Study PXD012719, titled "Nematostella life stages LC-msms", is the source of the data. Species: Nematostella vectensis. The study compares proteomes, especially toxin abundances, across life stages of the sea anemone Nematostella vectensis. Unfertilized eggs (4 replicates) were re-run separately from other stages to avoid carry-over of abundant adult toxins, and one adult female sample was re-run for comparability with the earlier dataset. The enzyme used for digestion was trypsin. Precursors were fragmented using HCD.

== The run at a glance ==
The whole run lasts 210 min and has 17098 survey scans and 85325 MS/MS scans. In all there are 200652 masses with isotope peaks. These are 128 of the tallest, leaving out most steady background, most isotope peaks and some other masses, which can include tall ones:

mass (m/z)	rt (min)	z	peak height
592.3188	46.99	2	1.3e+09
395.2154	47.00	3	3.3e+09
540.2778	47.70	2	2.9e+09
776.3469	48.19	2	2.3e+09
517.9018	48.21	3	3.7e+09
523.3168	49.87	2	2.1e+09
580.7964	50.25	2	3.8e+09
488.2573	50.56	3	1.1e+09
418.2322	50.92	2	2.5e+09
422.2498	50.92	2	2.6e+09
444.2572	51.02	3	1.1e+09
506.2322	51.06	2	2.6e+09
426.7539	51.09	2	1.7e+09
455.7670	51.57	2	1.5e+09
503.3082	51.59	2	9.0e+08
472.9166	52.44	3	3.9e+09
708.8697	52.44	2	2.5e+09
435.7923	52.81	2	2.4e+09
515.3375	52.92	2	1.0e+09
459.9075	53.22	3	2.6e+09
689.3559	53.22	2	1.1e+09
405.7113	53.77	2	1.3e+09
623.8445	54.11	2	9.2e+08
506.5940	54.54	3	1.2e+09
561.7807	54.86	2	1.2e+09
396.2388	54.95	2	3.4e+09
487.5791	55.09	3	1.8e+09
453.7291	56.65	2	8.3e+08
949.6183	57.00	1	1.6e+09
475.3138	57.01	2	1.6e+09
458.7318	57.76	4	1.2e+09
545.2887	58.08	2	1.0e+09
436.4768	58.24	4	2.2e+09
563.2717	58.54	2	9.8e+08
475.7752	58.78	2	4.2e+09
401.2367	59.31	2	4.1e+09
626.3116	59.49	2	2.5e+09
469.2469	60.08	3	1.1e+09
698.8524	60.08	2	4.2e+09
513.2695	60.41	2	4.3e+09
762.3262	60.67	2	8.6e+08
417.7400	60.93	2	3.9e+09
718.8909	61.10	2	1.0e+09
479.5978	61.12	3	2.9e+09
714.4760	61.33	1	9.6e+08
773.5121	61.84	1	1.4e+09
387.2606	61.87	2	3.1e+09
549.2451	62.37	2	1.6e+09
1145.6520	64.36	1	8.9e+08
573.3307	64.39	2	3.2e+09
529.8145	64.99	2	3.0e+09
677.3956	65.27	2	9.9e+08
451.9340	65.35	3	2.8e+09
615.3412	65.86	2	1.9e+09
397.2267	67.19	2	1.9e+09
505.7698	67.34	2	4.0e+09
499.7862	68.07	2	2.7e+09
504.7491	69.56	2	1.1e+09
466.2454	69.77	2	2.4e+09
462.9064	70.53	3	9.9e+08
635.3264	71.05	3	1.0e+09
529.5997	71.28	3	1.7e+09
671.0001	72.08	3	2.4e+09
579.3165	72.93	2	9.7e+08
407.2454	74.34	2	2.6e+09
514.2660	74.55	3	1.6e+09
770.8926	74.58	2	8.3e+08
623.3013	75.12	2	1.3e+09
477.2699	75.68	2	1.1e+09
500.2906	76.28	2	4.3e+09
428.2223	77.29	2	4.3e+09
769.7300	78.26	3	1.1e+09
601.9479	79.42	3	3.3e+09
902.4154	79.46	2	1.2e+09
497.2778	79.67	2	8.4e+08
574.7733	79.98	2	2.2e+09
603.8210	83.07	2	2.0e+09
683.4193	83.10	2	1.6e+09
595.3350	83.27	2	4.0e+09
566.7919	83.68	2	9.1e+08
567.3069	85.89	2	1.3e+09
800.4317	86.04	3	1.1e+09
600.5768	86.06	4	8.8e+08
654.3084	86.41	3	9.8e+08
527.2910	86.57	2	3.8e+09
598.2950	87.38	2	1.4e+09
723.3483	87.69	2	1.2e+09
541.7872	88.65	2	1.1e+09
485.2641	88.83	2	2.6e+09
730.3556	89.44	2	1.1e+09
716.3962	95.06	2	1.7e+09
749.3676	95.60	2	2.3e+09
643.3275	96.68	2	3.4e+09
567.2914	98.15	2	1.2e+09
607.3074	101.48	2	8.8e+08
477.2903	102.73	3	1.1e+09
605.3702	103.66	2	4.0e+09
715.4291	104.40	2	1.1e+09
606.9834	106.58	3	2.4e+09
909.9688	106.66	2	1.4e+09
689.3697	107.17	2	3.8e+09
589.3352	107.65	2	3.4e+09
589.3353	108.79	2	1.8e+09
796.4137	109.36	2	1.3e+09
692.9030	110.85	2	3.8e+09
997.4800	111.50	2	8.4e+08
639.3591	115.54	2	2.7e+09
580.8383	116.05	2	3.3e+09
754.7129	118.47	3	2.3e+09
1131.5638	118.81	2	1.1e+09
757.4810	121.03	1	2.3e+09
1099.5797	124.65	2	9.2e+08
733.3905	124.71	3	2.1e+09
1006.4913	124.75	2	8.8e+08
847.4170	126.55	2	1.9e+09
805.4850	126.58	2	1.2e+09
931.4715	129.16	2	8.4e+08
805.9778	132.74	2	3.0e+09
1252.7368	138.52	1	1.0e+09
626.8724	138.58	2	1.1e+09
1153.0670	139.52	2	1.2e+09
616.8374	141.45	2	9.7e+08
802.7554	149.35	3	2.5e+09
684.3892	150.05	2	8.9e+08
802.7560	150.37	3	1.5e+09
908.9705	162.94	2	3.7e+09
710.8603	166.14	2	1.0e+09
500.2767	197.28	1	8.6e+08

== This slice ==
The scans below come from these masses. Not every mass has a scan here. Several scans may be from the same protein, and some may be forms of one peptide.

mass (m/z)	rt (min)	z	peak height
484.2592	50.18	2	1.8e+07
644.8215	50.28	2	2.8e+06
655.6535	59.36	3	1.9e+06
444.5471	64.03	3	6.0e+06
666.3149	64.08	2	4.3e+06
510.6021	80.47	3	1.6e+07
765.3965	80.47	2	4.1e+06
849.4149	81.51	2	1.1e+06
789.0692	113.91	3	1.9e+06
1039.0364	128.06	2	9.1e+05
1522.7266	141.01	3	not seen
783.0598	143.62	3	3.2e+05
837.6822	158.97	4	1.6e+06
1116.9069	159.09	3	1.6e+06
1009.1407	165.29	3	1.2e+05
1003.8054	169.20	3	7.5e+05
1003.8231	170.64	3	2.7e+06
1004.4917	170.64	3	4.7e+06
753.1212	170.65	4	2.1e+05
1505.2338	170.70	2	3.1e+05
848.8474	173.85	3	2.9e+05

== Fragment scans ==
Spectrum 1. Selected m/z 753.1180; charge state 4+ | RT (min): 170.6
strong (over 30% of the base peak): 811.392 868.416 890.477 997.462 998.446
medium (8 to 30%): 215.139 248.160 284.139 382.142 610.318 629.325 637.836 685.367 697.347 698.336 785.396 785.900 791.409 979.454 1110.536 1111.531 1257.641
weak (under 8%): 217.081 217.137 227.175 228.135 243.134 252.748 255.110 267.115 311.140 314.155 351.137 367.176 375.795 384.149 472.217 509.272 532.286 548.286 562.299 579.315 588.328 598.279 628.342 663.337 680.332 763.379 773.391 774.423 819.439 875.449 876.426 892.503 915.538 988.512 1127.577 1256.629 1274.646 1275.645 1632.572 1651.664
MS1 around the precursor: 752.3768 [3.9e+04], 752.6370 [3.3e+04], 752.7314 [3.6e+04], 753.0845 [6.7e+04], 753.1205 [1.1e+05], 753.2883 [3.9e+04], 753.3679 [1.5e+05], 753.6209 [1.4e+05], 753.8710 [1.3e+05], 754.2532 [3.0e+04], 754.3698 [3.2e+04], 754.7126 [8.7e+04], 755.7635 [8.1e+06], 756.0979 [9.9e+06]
Call: VPLFGFTGAPWTLMSYMIEGGGSTNFTK (highly likely, 90%)
Source protein: Uroporphyrinogen decarboxylase (NEMVEDRAFT_v1g190553, A7SJQ0)
Matched peaks: 215.139 internal TL | 243.134 internal IE | 248.160 y2+ | 284.139 internal PW | 382.142 internal MSY | 509.272 y4+ | 562.299 internal PLFGF | 610.318 y5+ | 680.332 y6-NH3+ | 697.347 y6+ | 811.392 y8+ | 819.439 b8+ | 868.416 y9+ | 890.477 b9+ | 979.454 y10-H2O+ | 997.462 y10+ | 1110.536 y11+ | 1111.531 y11+ M+1 | 1256.629 b12-H2O+ | 1257.641 b12-H2O+ M+1 | 1274.646 b12+ | 1275.645 b12+ M+1

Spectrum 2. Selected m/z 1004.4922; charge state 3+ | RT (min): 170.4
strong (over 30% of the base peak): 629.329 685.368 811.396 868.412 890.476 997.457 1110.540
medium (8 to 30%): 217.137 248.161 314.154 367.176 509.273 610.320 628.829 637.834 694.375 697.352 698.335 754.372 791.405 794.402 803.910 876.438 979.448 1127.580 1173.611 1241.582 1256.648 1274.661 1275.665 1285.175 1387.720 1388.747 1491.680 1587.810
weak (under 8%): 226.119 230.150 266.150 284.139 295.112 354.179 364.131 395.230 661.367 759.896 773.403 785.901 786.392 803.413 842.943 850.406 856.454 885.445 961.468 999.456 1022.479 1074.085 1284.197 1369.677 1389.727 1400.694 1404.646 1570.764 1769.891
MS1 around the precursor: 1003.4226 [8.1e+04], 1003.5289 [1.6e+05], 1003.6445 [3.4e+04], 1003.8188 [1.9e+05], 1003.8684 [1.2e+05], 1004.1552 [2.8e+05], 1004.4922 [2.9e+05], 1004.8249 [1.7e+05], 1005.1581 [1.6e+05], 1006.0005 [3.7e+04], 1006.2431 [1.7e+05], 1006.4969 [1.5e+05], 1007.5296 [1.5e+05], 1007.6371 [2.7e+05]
Call: VPLFGFTGAPWTLMSYMIEGGGSTNFTK via the M+2 peak (almost certain, 99%)
Source protein: Uroporphyrinogen decarboxylase (NEMVEDRAFT_v1g190553, A7SJQ0)
Matched peaks: 226.119 internal GAP | 230.150 y2-H2O+ | 248.161 y2+ | 284.139 internal PW | 295.112 internal YM | 395.230 y3+ | 509.273 y4+ | 610.320 y5+ | 661.367 b6+ | 697.352 y6+ | 754.372 y7+ | 811.396 y8+ | 850.406 y9-H2O+ | 868.412 y9+ | 890.476 b9+ | 979.448 y10-H2O+ | 997.457 y10+ | 1110.540 y11+ | 1173.611 b11+ | 1241.582 y12+ | 1256.648 b12-H2O+ | 1274.661 b12+ | 1275.665 b12+ M+1 | 1404.646 y13+ | 1491.680 y14+ | 1587.810 b15-H2O+

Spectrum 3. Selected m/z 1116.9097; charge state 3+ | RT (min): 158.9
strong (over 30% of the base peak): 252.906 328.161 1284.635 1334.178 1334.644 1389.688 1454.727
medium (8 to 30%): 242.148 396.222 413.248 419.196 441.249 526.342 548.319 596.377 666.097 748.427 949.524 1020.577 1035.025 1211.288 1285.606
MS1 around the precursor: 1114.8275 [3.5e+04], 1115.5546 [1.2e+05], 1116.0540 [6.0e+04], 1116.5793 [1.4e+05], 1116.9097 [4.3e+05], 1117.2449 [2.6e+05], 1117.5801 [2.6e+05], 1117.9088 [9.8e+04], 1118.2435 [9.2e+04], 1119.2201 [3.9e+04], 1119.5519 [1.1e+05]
Call: no peptide assigned

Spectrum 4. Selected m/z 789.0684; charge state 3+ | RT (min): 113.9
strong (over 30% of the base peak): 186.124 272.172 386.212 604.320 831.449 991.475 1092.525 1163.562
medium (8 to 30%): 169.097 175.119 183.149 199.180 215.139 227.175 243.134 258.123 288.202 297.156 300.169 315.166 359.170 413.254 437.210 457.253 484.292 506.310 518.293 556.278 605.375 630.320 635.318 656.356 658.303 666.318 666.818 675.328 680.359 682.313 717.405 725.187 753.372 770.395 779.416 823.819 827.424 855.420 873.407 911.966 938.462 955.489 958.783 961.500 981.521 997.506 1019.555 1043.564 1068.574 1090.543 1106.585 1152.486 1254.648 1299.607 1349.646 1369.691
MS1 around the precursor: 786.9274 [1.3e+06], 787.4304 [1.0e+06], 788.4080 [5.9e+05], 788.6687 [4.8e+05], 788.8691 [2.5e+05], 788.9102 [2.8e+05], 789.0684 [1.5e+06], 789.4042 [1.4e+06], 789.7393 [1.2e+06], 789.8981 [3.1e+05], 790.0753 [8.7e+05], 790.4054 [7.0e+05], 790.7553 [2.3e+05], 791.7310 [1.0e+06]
Call: C(+57.02)KELVENISNASGDEIVAFLR via the M+1 peak (highly likely, 90%)
Source protein: 26S proteasome non-ATPase regulatory subunit 5 (NEMVEDRAFT_v1g246485, A7SP09)
Matched peaks: 175.119 y1+ | 288.202 y2+ | 437.210 b7++ | 506.310 y4+ | 605.375 y5+ | 630.320 b5+ | 855.420 b7-H2O+ | 873.407 b7+ | 1019.555 y9+ | 1106.585 y10+

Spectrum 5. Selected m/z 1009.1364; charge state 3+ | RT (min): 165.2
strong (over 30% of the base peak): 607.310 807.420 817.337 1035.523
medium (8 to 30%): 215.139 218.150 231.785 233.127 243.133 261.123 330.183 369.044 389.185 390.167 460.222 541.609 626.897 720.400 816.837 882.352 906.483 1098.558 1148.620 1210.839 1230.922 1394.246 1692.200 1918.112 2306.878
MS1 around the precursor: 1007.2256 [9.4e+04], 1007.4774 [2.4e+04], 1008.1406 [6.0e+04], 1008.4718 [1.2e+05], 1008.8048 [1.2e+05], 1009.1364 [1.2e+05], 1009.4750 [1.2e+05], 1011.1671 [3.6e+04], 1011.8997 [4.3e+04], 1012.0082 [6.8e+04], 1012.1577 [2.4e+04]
Call: EIPYQAMEC(+57.02)C(+57.02)LFAN(+0.98)FLEVSLPYEAK via the M+2 peak (about even, 60%); or EIPYQ(+0.98)AMEC(+57.02)C(+57.02)LFANFLEVSLPYEAK via the M+2 peak (less likely, 20%); or EIPYQAMEC(+57.02)C(+57.02)LFANFLEVSLPYEAK via the M+3 peak (less likely, 10%)
Either deamidation, or the instrument picked a heavier isotope.
Source protein: C2H2-type domain-containing protein (NEMVEDRAFT_v1g201344, A7RS72)
Matched peaks under the best match: 215.139 a2+ | 218.150 y2+ | 233.127 internal PY-CO | 243.133 b2+ | 261.123 internal PY | 390.167 internal PYE | 607.310 y5+ | 720.400 y6+ | 807.420 y7+ | 906.483 y8+ | 1035.523 y9+ | 1148.620 y10+

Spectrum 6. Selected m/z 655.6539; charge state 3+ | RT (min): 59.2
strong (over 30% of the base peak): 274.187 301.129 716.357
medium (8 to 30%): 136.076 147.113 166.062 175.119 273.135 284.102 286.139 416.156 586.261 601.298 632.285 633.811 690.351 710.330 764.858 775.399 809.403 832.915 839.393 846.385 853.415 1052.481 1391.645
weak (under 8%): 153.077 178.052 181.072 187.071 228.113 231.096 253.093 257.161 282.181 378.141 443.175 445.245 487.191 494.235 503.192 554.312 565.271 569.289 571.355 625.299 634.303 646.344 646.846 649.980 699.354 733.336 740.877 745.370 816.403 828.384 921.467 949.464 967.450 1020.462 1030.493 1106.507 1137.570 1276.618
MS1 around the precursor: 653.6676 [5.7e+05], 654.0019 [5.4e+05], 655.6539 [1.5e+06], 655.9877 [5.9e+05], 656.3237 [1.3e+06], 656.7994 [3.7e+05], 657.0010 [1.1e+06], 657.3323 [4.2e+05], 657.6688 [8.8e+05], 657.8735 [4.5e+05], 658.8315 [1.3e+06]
Call: YHDAVIEGLNHPTEDVR (almost certain, 99%)
Source protein: 26S proteasome non-ATPase regulatory subunit 5 (NEMVEDRAFT_v1g246485, A7SP09)
Matched peaks: 136.076 imm Y | 175.119 y1+ | 187.071 internal DA | 231.096 internal TE | 253.093 internal HD | 257.161 y2-NH3+ | 273.135 a2+ | 274.187 y2+ | 286.139 internal DAV | 301.129 b2+ | 416.156 b3+ | 443.175 internal PTED | 487.191 b4+ | 569.289 y10++ | 586.261 b5+ | 601.298 y5-H2O+ | 625.299 b11++ | 633.811 y11++ | 649.980 parent-NH3+++ | 690.351 y12++ | 699.354 b6+ | 716.357 y6+ | 775.399 y14++ | 828.384 b7+ | 832.915 y15++ | 846.385 b15++ | 853.415 y7+ | 949.464 y8-H2O+ | 967.450 y8+ | 1137.570 y10+

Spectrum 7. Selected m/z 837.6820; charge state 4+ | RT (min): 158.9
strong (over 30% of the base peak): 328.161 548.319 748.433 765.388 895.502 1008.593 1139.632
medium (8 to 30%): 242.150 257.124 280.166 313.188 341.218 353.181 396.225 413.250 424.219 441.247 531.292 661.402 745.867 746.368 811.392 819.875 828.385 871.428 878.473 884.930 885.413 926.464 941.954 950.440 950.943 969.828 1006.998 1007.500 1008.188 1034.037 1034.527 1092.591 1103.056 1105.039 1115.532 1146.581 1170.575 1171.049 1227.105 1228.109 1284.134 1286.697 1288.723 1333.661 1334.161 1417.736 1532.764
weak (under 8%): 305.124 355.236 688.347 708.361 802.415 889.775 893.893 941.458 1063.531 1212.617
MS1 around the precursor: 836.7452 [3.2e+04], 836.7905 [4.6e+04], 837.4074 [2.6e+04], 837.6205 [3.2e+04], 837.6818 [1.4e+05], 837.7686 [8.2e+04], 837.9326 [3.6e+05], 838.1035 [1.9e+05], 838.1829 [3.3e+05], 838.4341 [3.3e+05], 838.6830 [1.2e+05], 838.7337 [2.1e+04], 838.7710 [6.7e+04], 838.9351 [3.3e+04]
Call: AGAQILQVFESHGGLLGHDMFMLFSLPYLR (highly likely, 90%)
Source protein: Uroporphyrinogen decarboxylase (NEMVEDRAFT_v1g190553, A7SJQ0)
Matched peaks: 242.150 internal QI | 257.124 internal GAQ | 313.188 internal AQI | 328.161 b4+ | 341.218 internal LQV | 355.236 internal QIL | 413.250 a5+ | 424.219 b5-NH3+ | 441.247 b5+ | 531.292 y4-NH3+ | 548.319 y4+ | 661.402 y5+ | 748.433 y6+ | 878.473 y7-NH3+ | 895.502 y7+ | 969.828 y25+++ | 1008.593 y8+ | 1034.037 y18++ | 1105.039 b21++ | 1139.632 y9+ | 1170.575 b22++ | 1227.105 b23++ | 1284.134 y22++ | 1286.697 y10+ | 1333.661 y23++ | 1334.161 y23++ M+1 | 1417.736 y11+ | 1532.764 y12+

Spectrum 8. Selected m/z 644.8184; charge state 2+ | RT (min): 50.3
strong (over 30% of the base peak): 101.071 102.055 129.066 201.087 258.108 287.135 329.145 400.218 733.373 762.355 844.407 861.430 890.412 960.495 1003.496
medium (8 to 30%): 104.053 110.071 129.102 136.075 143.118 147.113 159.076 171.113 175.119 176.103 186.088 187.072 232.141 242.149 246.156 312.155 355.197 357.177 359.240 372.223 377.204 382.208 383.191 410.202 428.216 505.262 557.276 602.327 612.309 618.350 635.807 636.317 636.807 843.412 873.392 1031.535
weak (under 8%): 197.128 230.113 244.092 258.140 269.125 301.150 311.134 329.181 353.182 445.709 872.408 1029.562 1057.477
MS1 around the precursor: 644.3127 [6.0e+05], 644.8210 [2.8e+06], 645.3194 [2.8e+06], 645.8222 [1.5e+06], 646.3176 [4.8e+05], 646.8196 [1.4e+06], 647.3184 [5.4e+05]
Call: AGEAVQDIQTEK (highly likely, 90%)
Source protein: C2H2-type domain-containing protein (NEMVEDRAFT_v1g201344, A7RS72)
Matched peaks: 101.071 a2+ | 102.055 imm E | 129.066 b2+ | 129.102 y1-H2O+ | 143.118 internal AV-CO | 147.113 y1+ | 159.076 internal GE-CO | 171.113 internal AV | 187.072 internal GE | 201.087 internal EA | 230.113 a3+ | 242.149 internal IQ | 244.092 internal QD | 258.108 b3+ | 301.150 a4+ | 311.134 b4-H2O+ | 329.145 b4+ | 357.177 internal QDI | 377.204 y3+ | 400.218 a5+ | 410.202 b5-H2O+ | 428.216 b5+ | 505.262 y4+ | 618.350 y5+ | 636.317 parent-NH3++ | 733.373 y6+ | 843.412 y7-H2O+ | 844.407 y7-NH3+ | 861.430 y7+ | 960.495 y8+ | 1031.535 y9+

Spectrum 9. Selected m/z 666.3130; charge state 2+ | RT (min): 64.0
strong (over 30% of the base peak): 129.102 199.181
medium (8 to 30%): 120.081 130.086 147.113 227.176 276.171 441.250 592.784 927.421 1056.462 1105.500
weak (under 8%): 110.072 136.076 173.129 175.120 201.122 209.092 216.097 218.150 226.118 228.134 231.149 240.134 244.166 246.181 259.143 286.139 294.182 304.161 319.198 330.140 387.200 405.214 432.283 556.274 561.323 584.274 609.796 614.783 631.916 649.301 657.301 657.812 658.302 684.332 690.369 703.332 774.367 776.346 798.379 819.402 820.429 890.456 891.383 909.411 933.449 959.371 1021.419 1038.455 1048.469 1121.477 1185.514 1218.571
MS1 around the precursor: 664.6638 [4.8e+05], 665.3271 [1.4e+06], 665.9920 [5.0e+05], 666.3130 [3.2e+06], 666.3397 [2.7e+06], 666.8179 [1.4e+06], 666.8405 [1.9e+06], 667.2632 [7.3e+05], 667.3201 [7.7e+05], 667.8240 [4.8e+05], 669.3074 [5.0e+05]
Call: FKEENGADFFK (highly likely, 90%)
Source protein: Uroporphyrinogen decarboxylase (NEMVEDRAFT_v1g190553, A7SJQ0)
Matched peaks: 120.081 imm F | 129.102 y1-H2O+ | 130.086 y1-NH3+ | 147.113 y1+ | 259.143 b2-NH3+ | 276.171 b2+ | 294.182 y2+ | 387.200 b3-H2O+ | 405.214 b3+ | 441.250 y3+ | 556.274 y4+ | 584.274 y10-NH3++ | 592.784 y10++ | 684.332 y6+ | 798.379 y7+ | 891.383 b8+ | 909.411 y8-H2O+ | 927.421 y8+ | 1021.419 b9-NH3+ | 1038.455 b9+ | 1056.462 y9+ | 1185.514 b10+
Probably mixed in: LLGDNEEEITAK (2+), giving 218.150 y2+ | 227.176 b2+ | 319.198 y3+ | 432.283 y4+ | 561.323 y5+ | 690.369 y6+ | 933.449 y8+ | 1105.500 y10+

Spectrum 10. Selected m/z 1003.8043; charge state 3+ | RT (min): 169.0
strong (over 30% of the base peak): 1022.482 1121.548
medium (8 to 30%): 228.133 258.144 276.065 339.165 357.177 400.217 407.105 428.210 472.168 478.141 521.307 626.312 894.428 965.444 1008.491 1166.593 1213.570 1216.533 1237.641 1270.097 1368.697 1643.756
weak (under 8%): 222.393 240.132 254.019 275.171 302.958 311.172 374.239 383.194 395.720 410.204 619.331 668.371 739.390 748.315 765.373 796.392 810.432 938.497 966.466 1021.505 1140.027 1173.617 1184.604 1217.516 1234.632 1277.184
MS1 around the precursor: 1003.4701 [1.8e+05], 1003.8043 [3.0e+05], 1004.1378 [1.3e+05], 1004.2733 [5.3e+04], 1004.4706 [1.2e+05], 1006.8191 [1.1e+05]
Call: not identified

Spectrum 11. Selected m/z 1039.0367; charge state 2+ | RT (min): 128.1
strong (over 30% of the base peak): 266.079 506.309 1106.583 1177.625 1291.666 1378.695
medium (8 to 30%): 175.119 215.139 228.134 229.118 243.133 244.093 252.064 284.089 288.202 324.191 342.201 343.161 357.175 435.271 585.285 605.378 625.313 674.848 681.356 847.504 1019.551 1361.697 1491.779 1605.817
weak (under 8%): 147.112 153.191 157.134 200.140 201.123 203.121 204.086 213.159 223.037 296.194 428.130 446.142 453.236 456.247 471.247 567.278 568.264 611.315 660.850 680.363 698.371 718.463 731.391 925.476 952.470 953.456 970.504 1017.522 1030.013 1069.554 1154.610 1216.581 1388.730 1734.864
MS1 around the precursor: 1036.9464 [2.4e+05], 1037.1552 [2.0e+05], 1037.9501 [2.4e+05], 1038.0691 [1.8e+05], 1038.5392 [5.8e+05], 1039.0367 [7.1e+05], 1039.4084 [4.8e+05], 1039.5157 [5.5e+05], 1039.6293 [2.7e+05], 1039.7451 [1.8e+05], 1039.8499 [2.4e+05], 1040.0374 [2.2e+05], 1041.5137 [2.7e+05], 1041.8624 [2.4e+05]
Call: ELVENISNASGDEIVAFLR via the M+1 peak (almost certain, 99%)
Source protein: 26S proteasome non-ATPase regulatory subunit 5 (NEMVEDRAFT_v1g246485, A7SP09)
Matched peaks: 175.119 y1+ | 200.140 internal NI-CO | 201.123 internal IS | 213.159 internal LV | 215.139 a2+ | 228.134 internal NI | 229.118 internal VE | 243.133 b2+ | 244.093 internal EN | 288.202 y2+ | 324.191 b3-H2O+ | 342.201 b3+ | 343.161 internal VEN | 357.175 internal ENI | 435.271 y3+ | 453.236 b4-H2O+ | 456.247 internal LVEN | 471.247 b4+ | 506.309 y4+ | 567.278 b5-H2O+ | 568.264 b5-NH3+ | 585.285 b5+ | 605.378 y5+ | 680.363 b6-H2O+ | 698.371 b6+ | 718.463 y6+ | 847.504 y7+ | 952.470 b9-H2O+ | 953.456 b9-NH3+ | 1019.551 y9+ | 1030.013 parent-NH3++ | 1106.583 y10+ | 1177.625 y11+ | 1291.666 y12+ | 1378.695 y13+ | 1491.779 y14+ | 1605.817 y15+ | 1734.864 y16+

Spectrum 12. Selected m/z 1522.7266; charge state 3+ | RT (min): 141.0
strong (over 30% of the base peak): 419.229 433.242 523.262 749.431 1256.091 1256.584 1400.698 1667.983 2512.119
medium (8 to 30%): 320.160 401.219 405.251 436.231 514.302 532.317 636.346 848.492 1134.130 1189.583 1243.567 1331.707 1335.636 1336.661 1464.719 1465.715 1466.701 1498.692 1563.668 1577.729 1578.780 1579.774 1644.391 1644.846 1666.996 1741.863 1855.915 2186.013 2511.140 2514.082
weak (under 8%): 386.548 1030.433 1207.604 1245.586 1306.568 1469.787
Call: no reliable match

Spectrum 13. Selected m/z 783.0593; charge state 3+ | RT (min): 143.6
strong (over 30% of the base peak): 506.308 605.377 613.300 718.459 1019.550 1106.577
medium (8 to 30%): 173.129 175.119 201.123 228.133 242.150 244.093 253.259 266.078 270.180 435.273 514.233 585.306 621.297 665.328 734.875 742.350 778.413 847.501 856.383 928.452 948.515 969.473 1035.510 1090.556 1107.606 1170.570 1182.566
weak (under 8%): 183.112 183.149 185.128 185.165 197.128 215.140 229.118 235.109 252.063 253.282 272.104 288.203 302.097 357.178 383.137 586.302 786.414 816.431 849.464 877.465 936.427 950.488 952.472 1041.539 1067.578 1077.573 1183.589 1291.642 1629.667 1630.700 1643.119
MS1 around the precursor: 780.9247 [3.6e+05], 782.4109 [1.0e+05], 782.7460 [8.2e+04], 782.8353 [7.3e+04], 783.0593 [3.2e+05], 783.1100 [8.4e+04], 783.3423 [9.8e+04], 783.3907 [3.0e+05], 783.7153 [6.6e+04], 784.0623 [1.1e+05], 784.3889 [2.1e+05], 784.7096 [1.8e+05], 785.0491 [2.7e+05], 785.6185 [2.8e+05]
Call: C(+39.99)KELVENISNASGDEIVAFLR (more likely than not, 75%); or something unlisted (less likely, 25%)
Source protein: 26S proteasome non-ATPase regulatory subunit 5 (NEMVEDRAFT_v1g246485, A7SP09), if the peptide is right
Matched peaks: 173.129 internal IS-CO | 175.119 y1+ | 183.112 internal IS-H2O | 201.123 internal IS | 228.133 internal NI | 229.118 internal VE | 244.093 internal EN | 272.104 b2+ | 288.203 y2+ | 302.097 internal GDE | 357.178 internal ENI | 383.137 b3-H2O+ | 435.273 y3+ | 506.308 y4+ | 514.233 b4+ | 585.306 a5+ | 605.377 y5+ | 613.300 b5+ | 621.297 b11++ | 718.459 y6+ | 742.350 b6+ | 847.501 y7+ | 856.383 b7+ | 969.473 b8+ | 1019.550 y9+ | 1106.577 y10+

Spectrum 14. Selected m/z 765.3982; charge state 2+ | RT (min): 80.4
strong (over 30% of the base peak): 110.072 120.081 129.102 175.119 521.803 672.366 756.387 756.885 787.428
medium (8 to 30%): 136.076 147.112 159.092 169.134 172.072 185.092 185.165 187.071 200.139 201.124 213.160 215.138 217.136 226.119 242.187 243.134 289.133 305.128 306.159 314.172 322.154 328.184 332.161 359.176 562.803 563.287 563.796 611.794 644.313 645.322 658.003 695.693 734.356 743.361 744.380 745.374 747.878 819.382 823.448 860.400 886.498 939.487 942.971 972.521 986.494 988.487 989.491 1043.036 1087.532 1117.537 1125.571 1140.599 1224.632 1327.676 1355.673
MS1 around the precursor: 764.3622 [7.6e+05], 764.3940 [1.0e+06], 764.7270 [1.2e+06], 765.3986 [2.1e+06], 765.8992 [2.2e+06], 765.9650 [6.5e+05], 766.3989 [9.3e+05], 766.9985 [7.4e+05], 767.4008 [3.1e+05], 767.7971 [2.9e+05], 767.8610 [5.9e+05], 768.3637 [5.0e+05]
Call: GESVDRVPVWVMR (almost certain, 99%)
Source protein: Uroporphyrinogen decarboxylase (NEMVEDRAFT_v1g190553, A7SJQ0)
Matched peaks: 159.092 imm W | 175.119 y1+ | 187.071 b2+ | 289.133 y2-NH3+ | 306.159 y2+ | 521.803 y8++ | 563.287 b10++ | 672.366 y11++ | 743.361 b7+ | 756.387 parent-H2O++ | 756.885 parent-NH3++ | 787.428 y6+ | 886.498 y7+ | 939.487 b9+ | 1125.571 b10+ | 1140.599 y9-NH3+ | 1224.632 b11+ | 1327.676 a12+ | 1355.673 b12+

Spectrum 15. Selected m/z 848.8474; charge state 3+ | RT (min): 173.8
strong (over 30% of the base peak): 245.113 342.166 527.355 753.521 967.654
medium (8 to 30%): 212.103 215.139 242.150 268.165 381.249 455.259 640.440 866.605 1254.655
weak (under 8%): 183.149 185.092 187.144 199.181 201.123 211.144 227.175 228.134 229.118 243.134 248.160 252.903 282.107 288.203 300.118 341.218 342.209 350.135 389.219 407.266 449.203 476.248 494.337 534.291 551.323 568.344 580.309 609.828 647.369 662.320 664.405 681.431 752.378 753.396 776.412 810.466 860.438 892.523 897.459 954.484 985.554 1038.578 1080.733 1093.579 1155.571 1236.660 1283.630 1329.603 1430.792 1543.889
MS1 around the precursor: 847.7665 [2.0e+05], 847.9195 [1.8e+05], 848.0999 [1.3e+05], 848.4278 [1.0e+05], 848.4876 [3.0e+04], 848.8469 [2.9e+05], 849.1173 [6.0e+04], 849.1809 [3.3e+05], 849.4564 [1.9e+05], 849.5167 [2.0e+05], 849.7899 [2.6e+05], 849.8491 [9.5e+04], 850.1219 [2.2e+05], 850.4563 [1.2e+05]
Call: LNNLLLEVETDPLITLIIPGIIK (almost certain, 98%)
Source protein: 26S proteasome non-ATPase regulatory subunit 5 (NEMVEDRAFT_v1g246485, A7SP09)
Matched peaks: 183.149 internal PL-CO | 187.144 y3++ | 199.181 internal LL-CO | 201.123 internal EV-CO | 211.144 internal PL | 215.139 internal IT | 227.175 internal LL | 228.134 b2+ | 229.118 internal EV | 243.134 internal LE | 268.165 internal IPG | 341.218 internal NLL | 381.249 internal IIPG | 455.259 b4+ | 527.355 y5+ | 551.323 b5-NH3+ | 568.344 b5+ | 640.440 y6+ | 664.405 b6-NH3+ | 681.431 b6+ | 753.521 y7+ | 810.466 b7+ | 866.605 y8+ | 892.523 b8-NH3+ | 967.654 y9+ | 1038.578 b9+ | 1080.733 y10+ | 1236.660 b11-H2O+ | 1254.655 b11+

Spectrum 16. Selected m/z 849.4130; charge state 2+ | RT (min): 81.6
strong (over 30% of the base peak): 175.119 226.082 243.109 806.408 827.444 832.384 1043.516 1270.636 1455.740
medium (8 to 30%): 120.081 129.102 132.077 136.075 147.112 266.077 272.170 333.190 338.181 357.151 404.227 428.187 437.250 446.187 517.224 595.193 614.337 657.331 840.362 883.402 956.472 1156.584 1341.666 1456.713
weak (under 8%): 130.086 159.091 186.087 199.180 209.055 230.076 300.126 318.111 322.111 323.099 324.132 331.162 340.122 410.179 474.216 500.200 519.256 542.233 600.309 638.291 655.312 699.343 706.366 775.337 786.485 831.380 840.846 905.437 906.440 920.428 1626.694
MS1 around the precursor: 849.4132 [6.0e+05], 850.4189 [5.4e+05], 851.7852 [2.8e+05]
Call: NQNANISEGLGYVYR (almost certain, 99%)
Source protein: Uroporphyrinogen decarboxylase (NEMVEDRAFT_v1g190553, A7SJQ0)
Matched peaks: 136.075 imm Y | 175.119 y1+ | 186.087 internal NA | 226.082 b2-NH3+ | 243.109 b2+ | 338.181 y2+ | 340.122 b3-NH3+ | 357.151 b3+ | 410.179 b4-H2O+ | 428.187 b4+ | 437.250 y3+ | 542.233 b5+ | 600.309 y4+ | 638.291 b6-NH3+ | 655.312 b6+ | 657.331 y5+ | 827.444 y7+ | 956.472 y8+ | 1043.516 y9+ | 1156.584 y10+ | 1270.636 y11+ | 1341.666 y12+ | 1455.740 y13+

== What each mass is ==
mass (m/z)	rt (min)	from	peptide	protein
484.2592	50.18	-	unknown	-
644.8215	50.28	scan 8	AGEAVQDIQTEK	C2H2-type domain-containing protein (A7RS72)
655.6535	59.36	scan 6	YHDAVIEGLNHPTEDVR	26S proteasome non-ATPase regulatory subunit 5 (A7SP09)
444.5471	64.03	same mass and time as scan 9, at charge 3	FKEENGADFFK	Uroporphyrinogen decarboxylase (A7SJQ0)
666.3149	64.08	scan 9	FKEENGADFFK	Uroporphyrinogen decarboxylase (A7SJQ0)
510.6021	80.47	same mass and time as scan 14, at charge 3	GESVDRVPVWVMR	Uroporphyrinogen decarboxylase (A7SJQ0)
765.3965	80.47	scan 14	GESVDRVPVWVMR	Uroporphyrinogen decarboxylase (A7SJQ0)
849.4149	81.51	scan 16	NQNANISEGLGYVYR	Uroporphyrinogen decarboxylase (A7SJQ0)
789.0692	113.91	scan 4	C(+57.02)KELVENISNASGDEIVAFLR via the M+1 peak	26S proteasome non-ATPase regulatory subunit 5 (A7SP09)
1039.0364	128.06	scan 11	ELVENISNASGDEIVAFLR via the M+1 peak	26S proteasome non-ATPase regulatory subunit 5 (A7SP09)
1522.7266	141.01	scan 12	unknown	-
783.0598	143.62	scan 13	C(+39.99)KELVENISNASGDEIVAFLR (uncertain)	26S proteasome non-ATPase regulatory subunit 5 (A7SP09), if the peptide is right
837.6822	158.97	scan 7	AGAQILQVFESHGGLLGHDMFMLFSLPYLR	Uroporphyrinogen decarboxylase (A7SJQ0)
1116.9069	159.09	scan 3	unknown	-
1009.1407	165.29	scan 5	EIPYQAMEC(+57.02)C(+57.02)LFAN(+0.98)FLEVSLPYEAK via the M+2 peak (uncertain)	C2H2-type domain-containing protein (A7RS72)
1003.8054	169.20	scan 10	unknown	-
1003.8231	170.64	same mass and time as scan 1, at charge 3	VPLFGFTGAPWTLMSYMIEGGGSTNFTK	Uroporphyrinogen decarboxylase (A7SJQ0)
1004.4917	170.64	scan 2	VPLFGFTGAPWTLMSYMIEGGGSTNFTK via the M+2 peak	Uroporphyrinogen decarboxylase (A7SJQ0)
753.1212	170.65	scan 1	VPLFGFTGAPWTLMSYMIEGGGSTNFTK	Uroporphyrinogen decarboxylase (A7SJQ0)
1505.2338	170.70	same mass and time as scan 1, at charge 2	VPLFGFTGAPWTLMSYMIEGGGSTNFTK	Uroporphyrinogen decarboxylase (A7SJQ0)
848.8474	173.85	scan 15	LNNLLLEVETDPLITLIIPGIIK	26S proteasome non-ATPase regulatory subunit 5 (A7SP09)

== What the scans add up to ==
- Scans 1, 2, 7, 9, 14 and 16: 5 peptides of Uroporphyrinogen decarboxylase (NEMVEDRAFT_v1g190553, A7SJQ0). These scans cover residues 24-36, 48-58, 123-137, 150-177 and 210-239 of its 371 residues.
- Scans 4, 6, 11 and 15: 4 peptides of 26S proteasome non-ATPase regulatory subunit 5 (NEMVEDRAFT_v1g246485, A7SP09). These scans cover residues 6-26, 85-101 and 255-277 of its 505 residues. Scan 13 may belong here too.
- Scans 5 and 8: 2 peptides of C2H2-type domain-containing protein (NEMVEDRAFT_v1g201344, A7RS72). These scans cover residues 548-572 and 1164-1175 of its 1498 residues.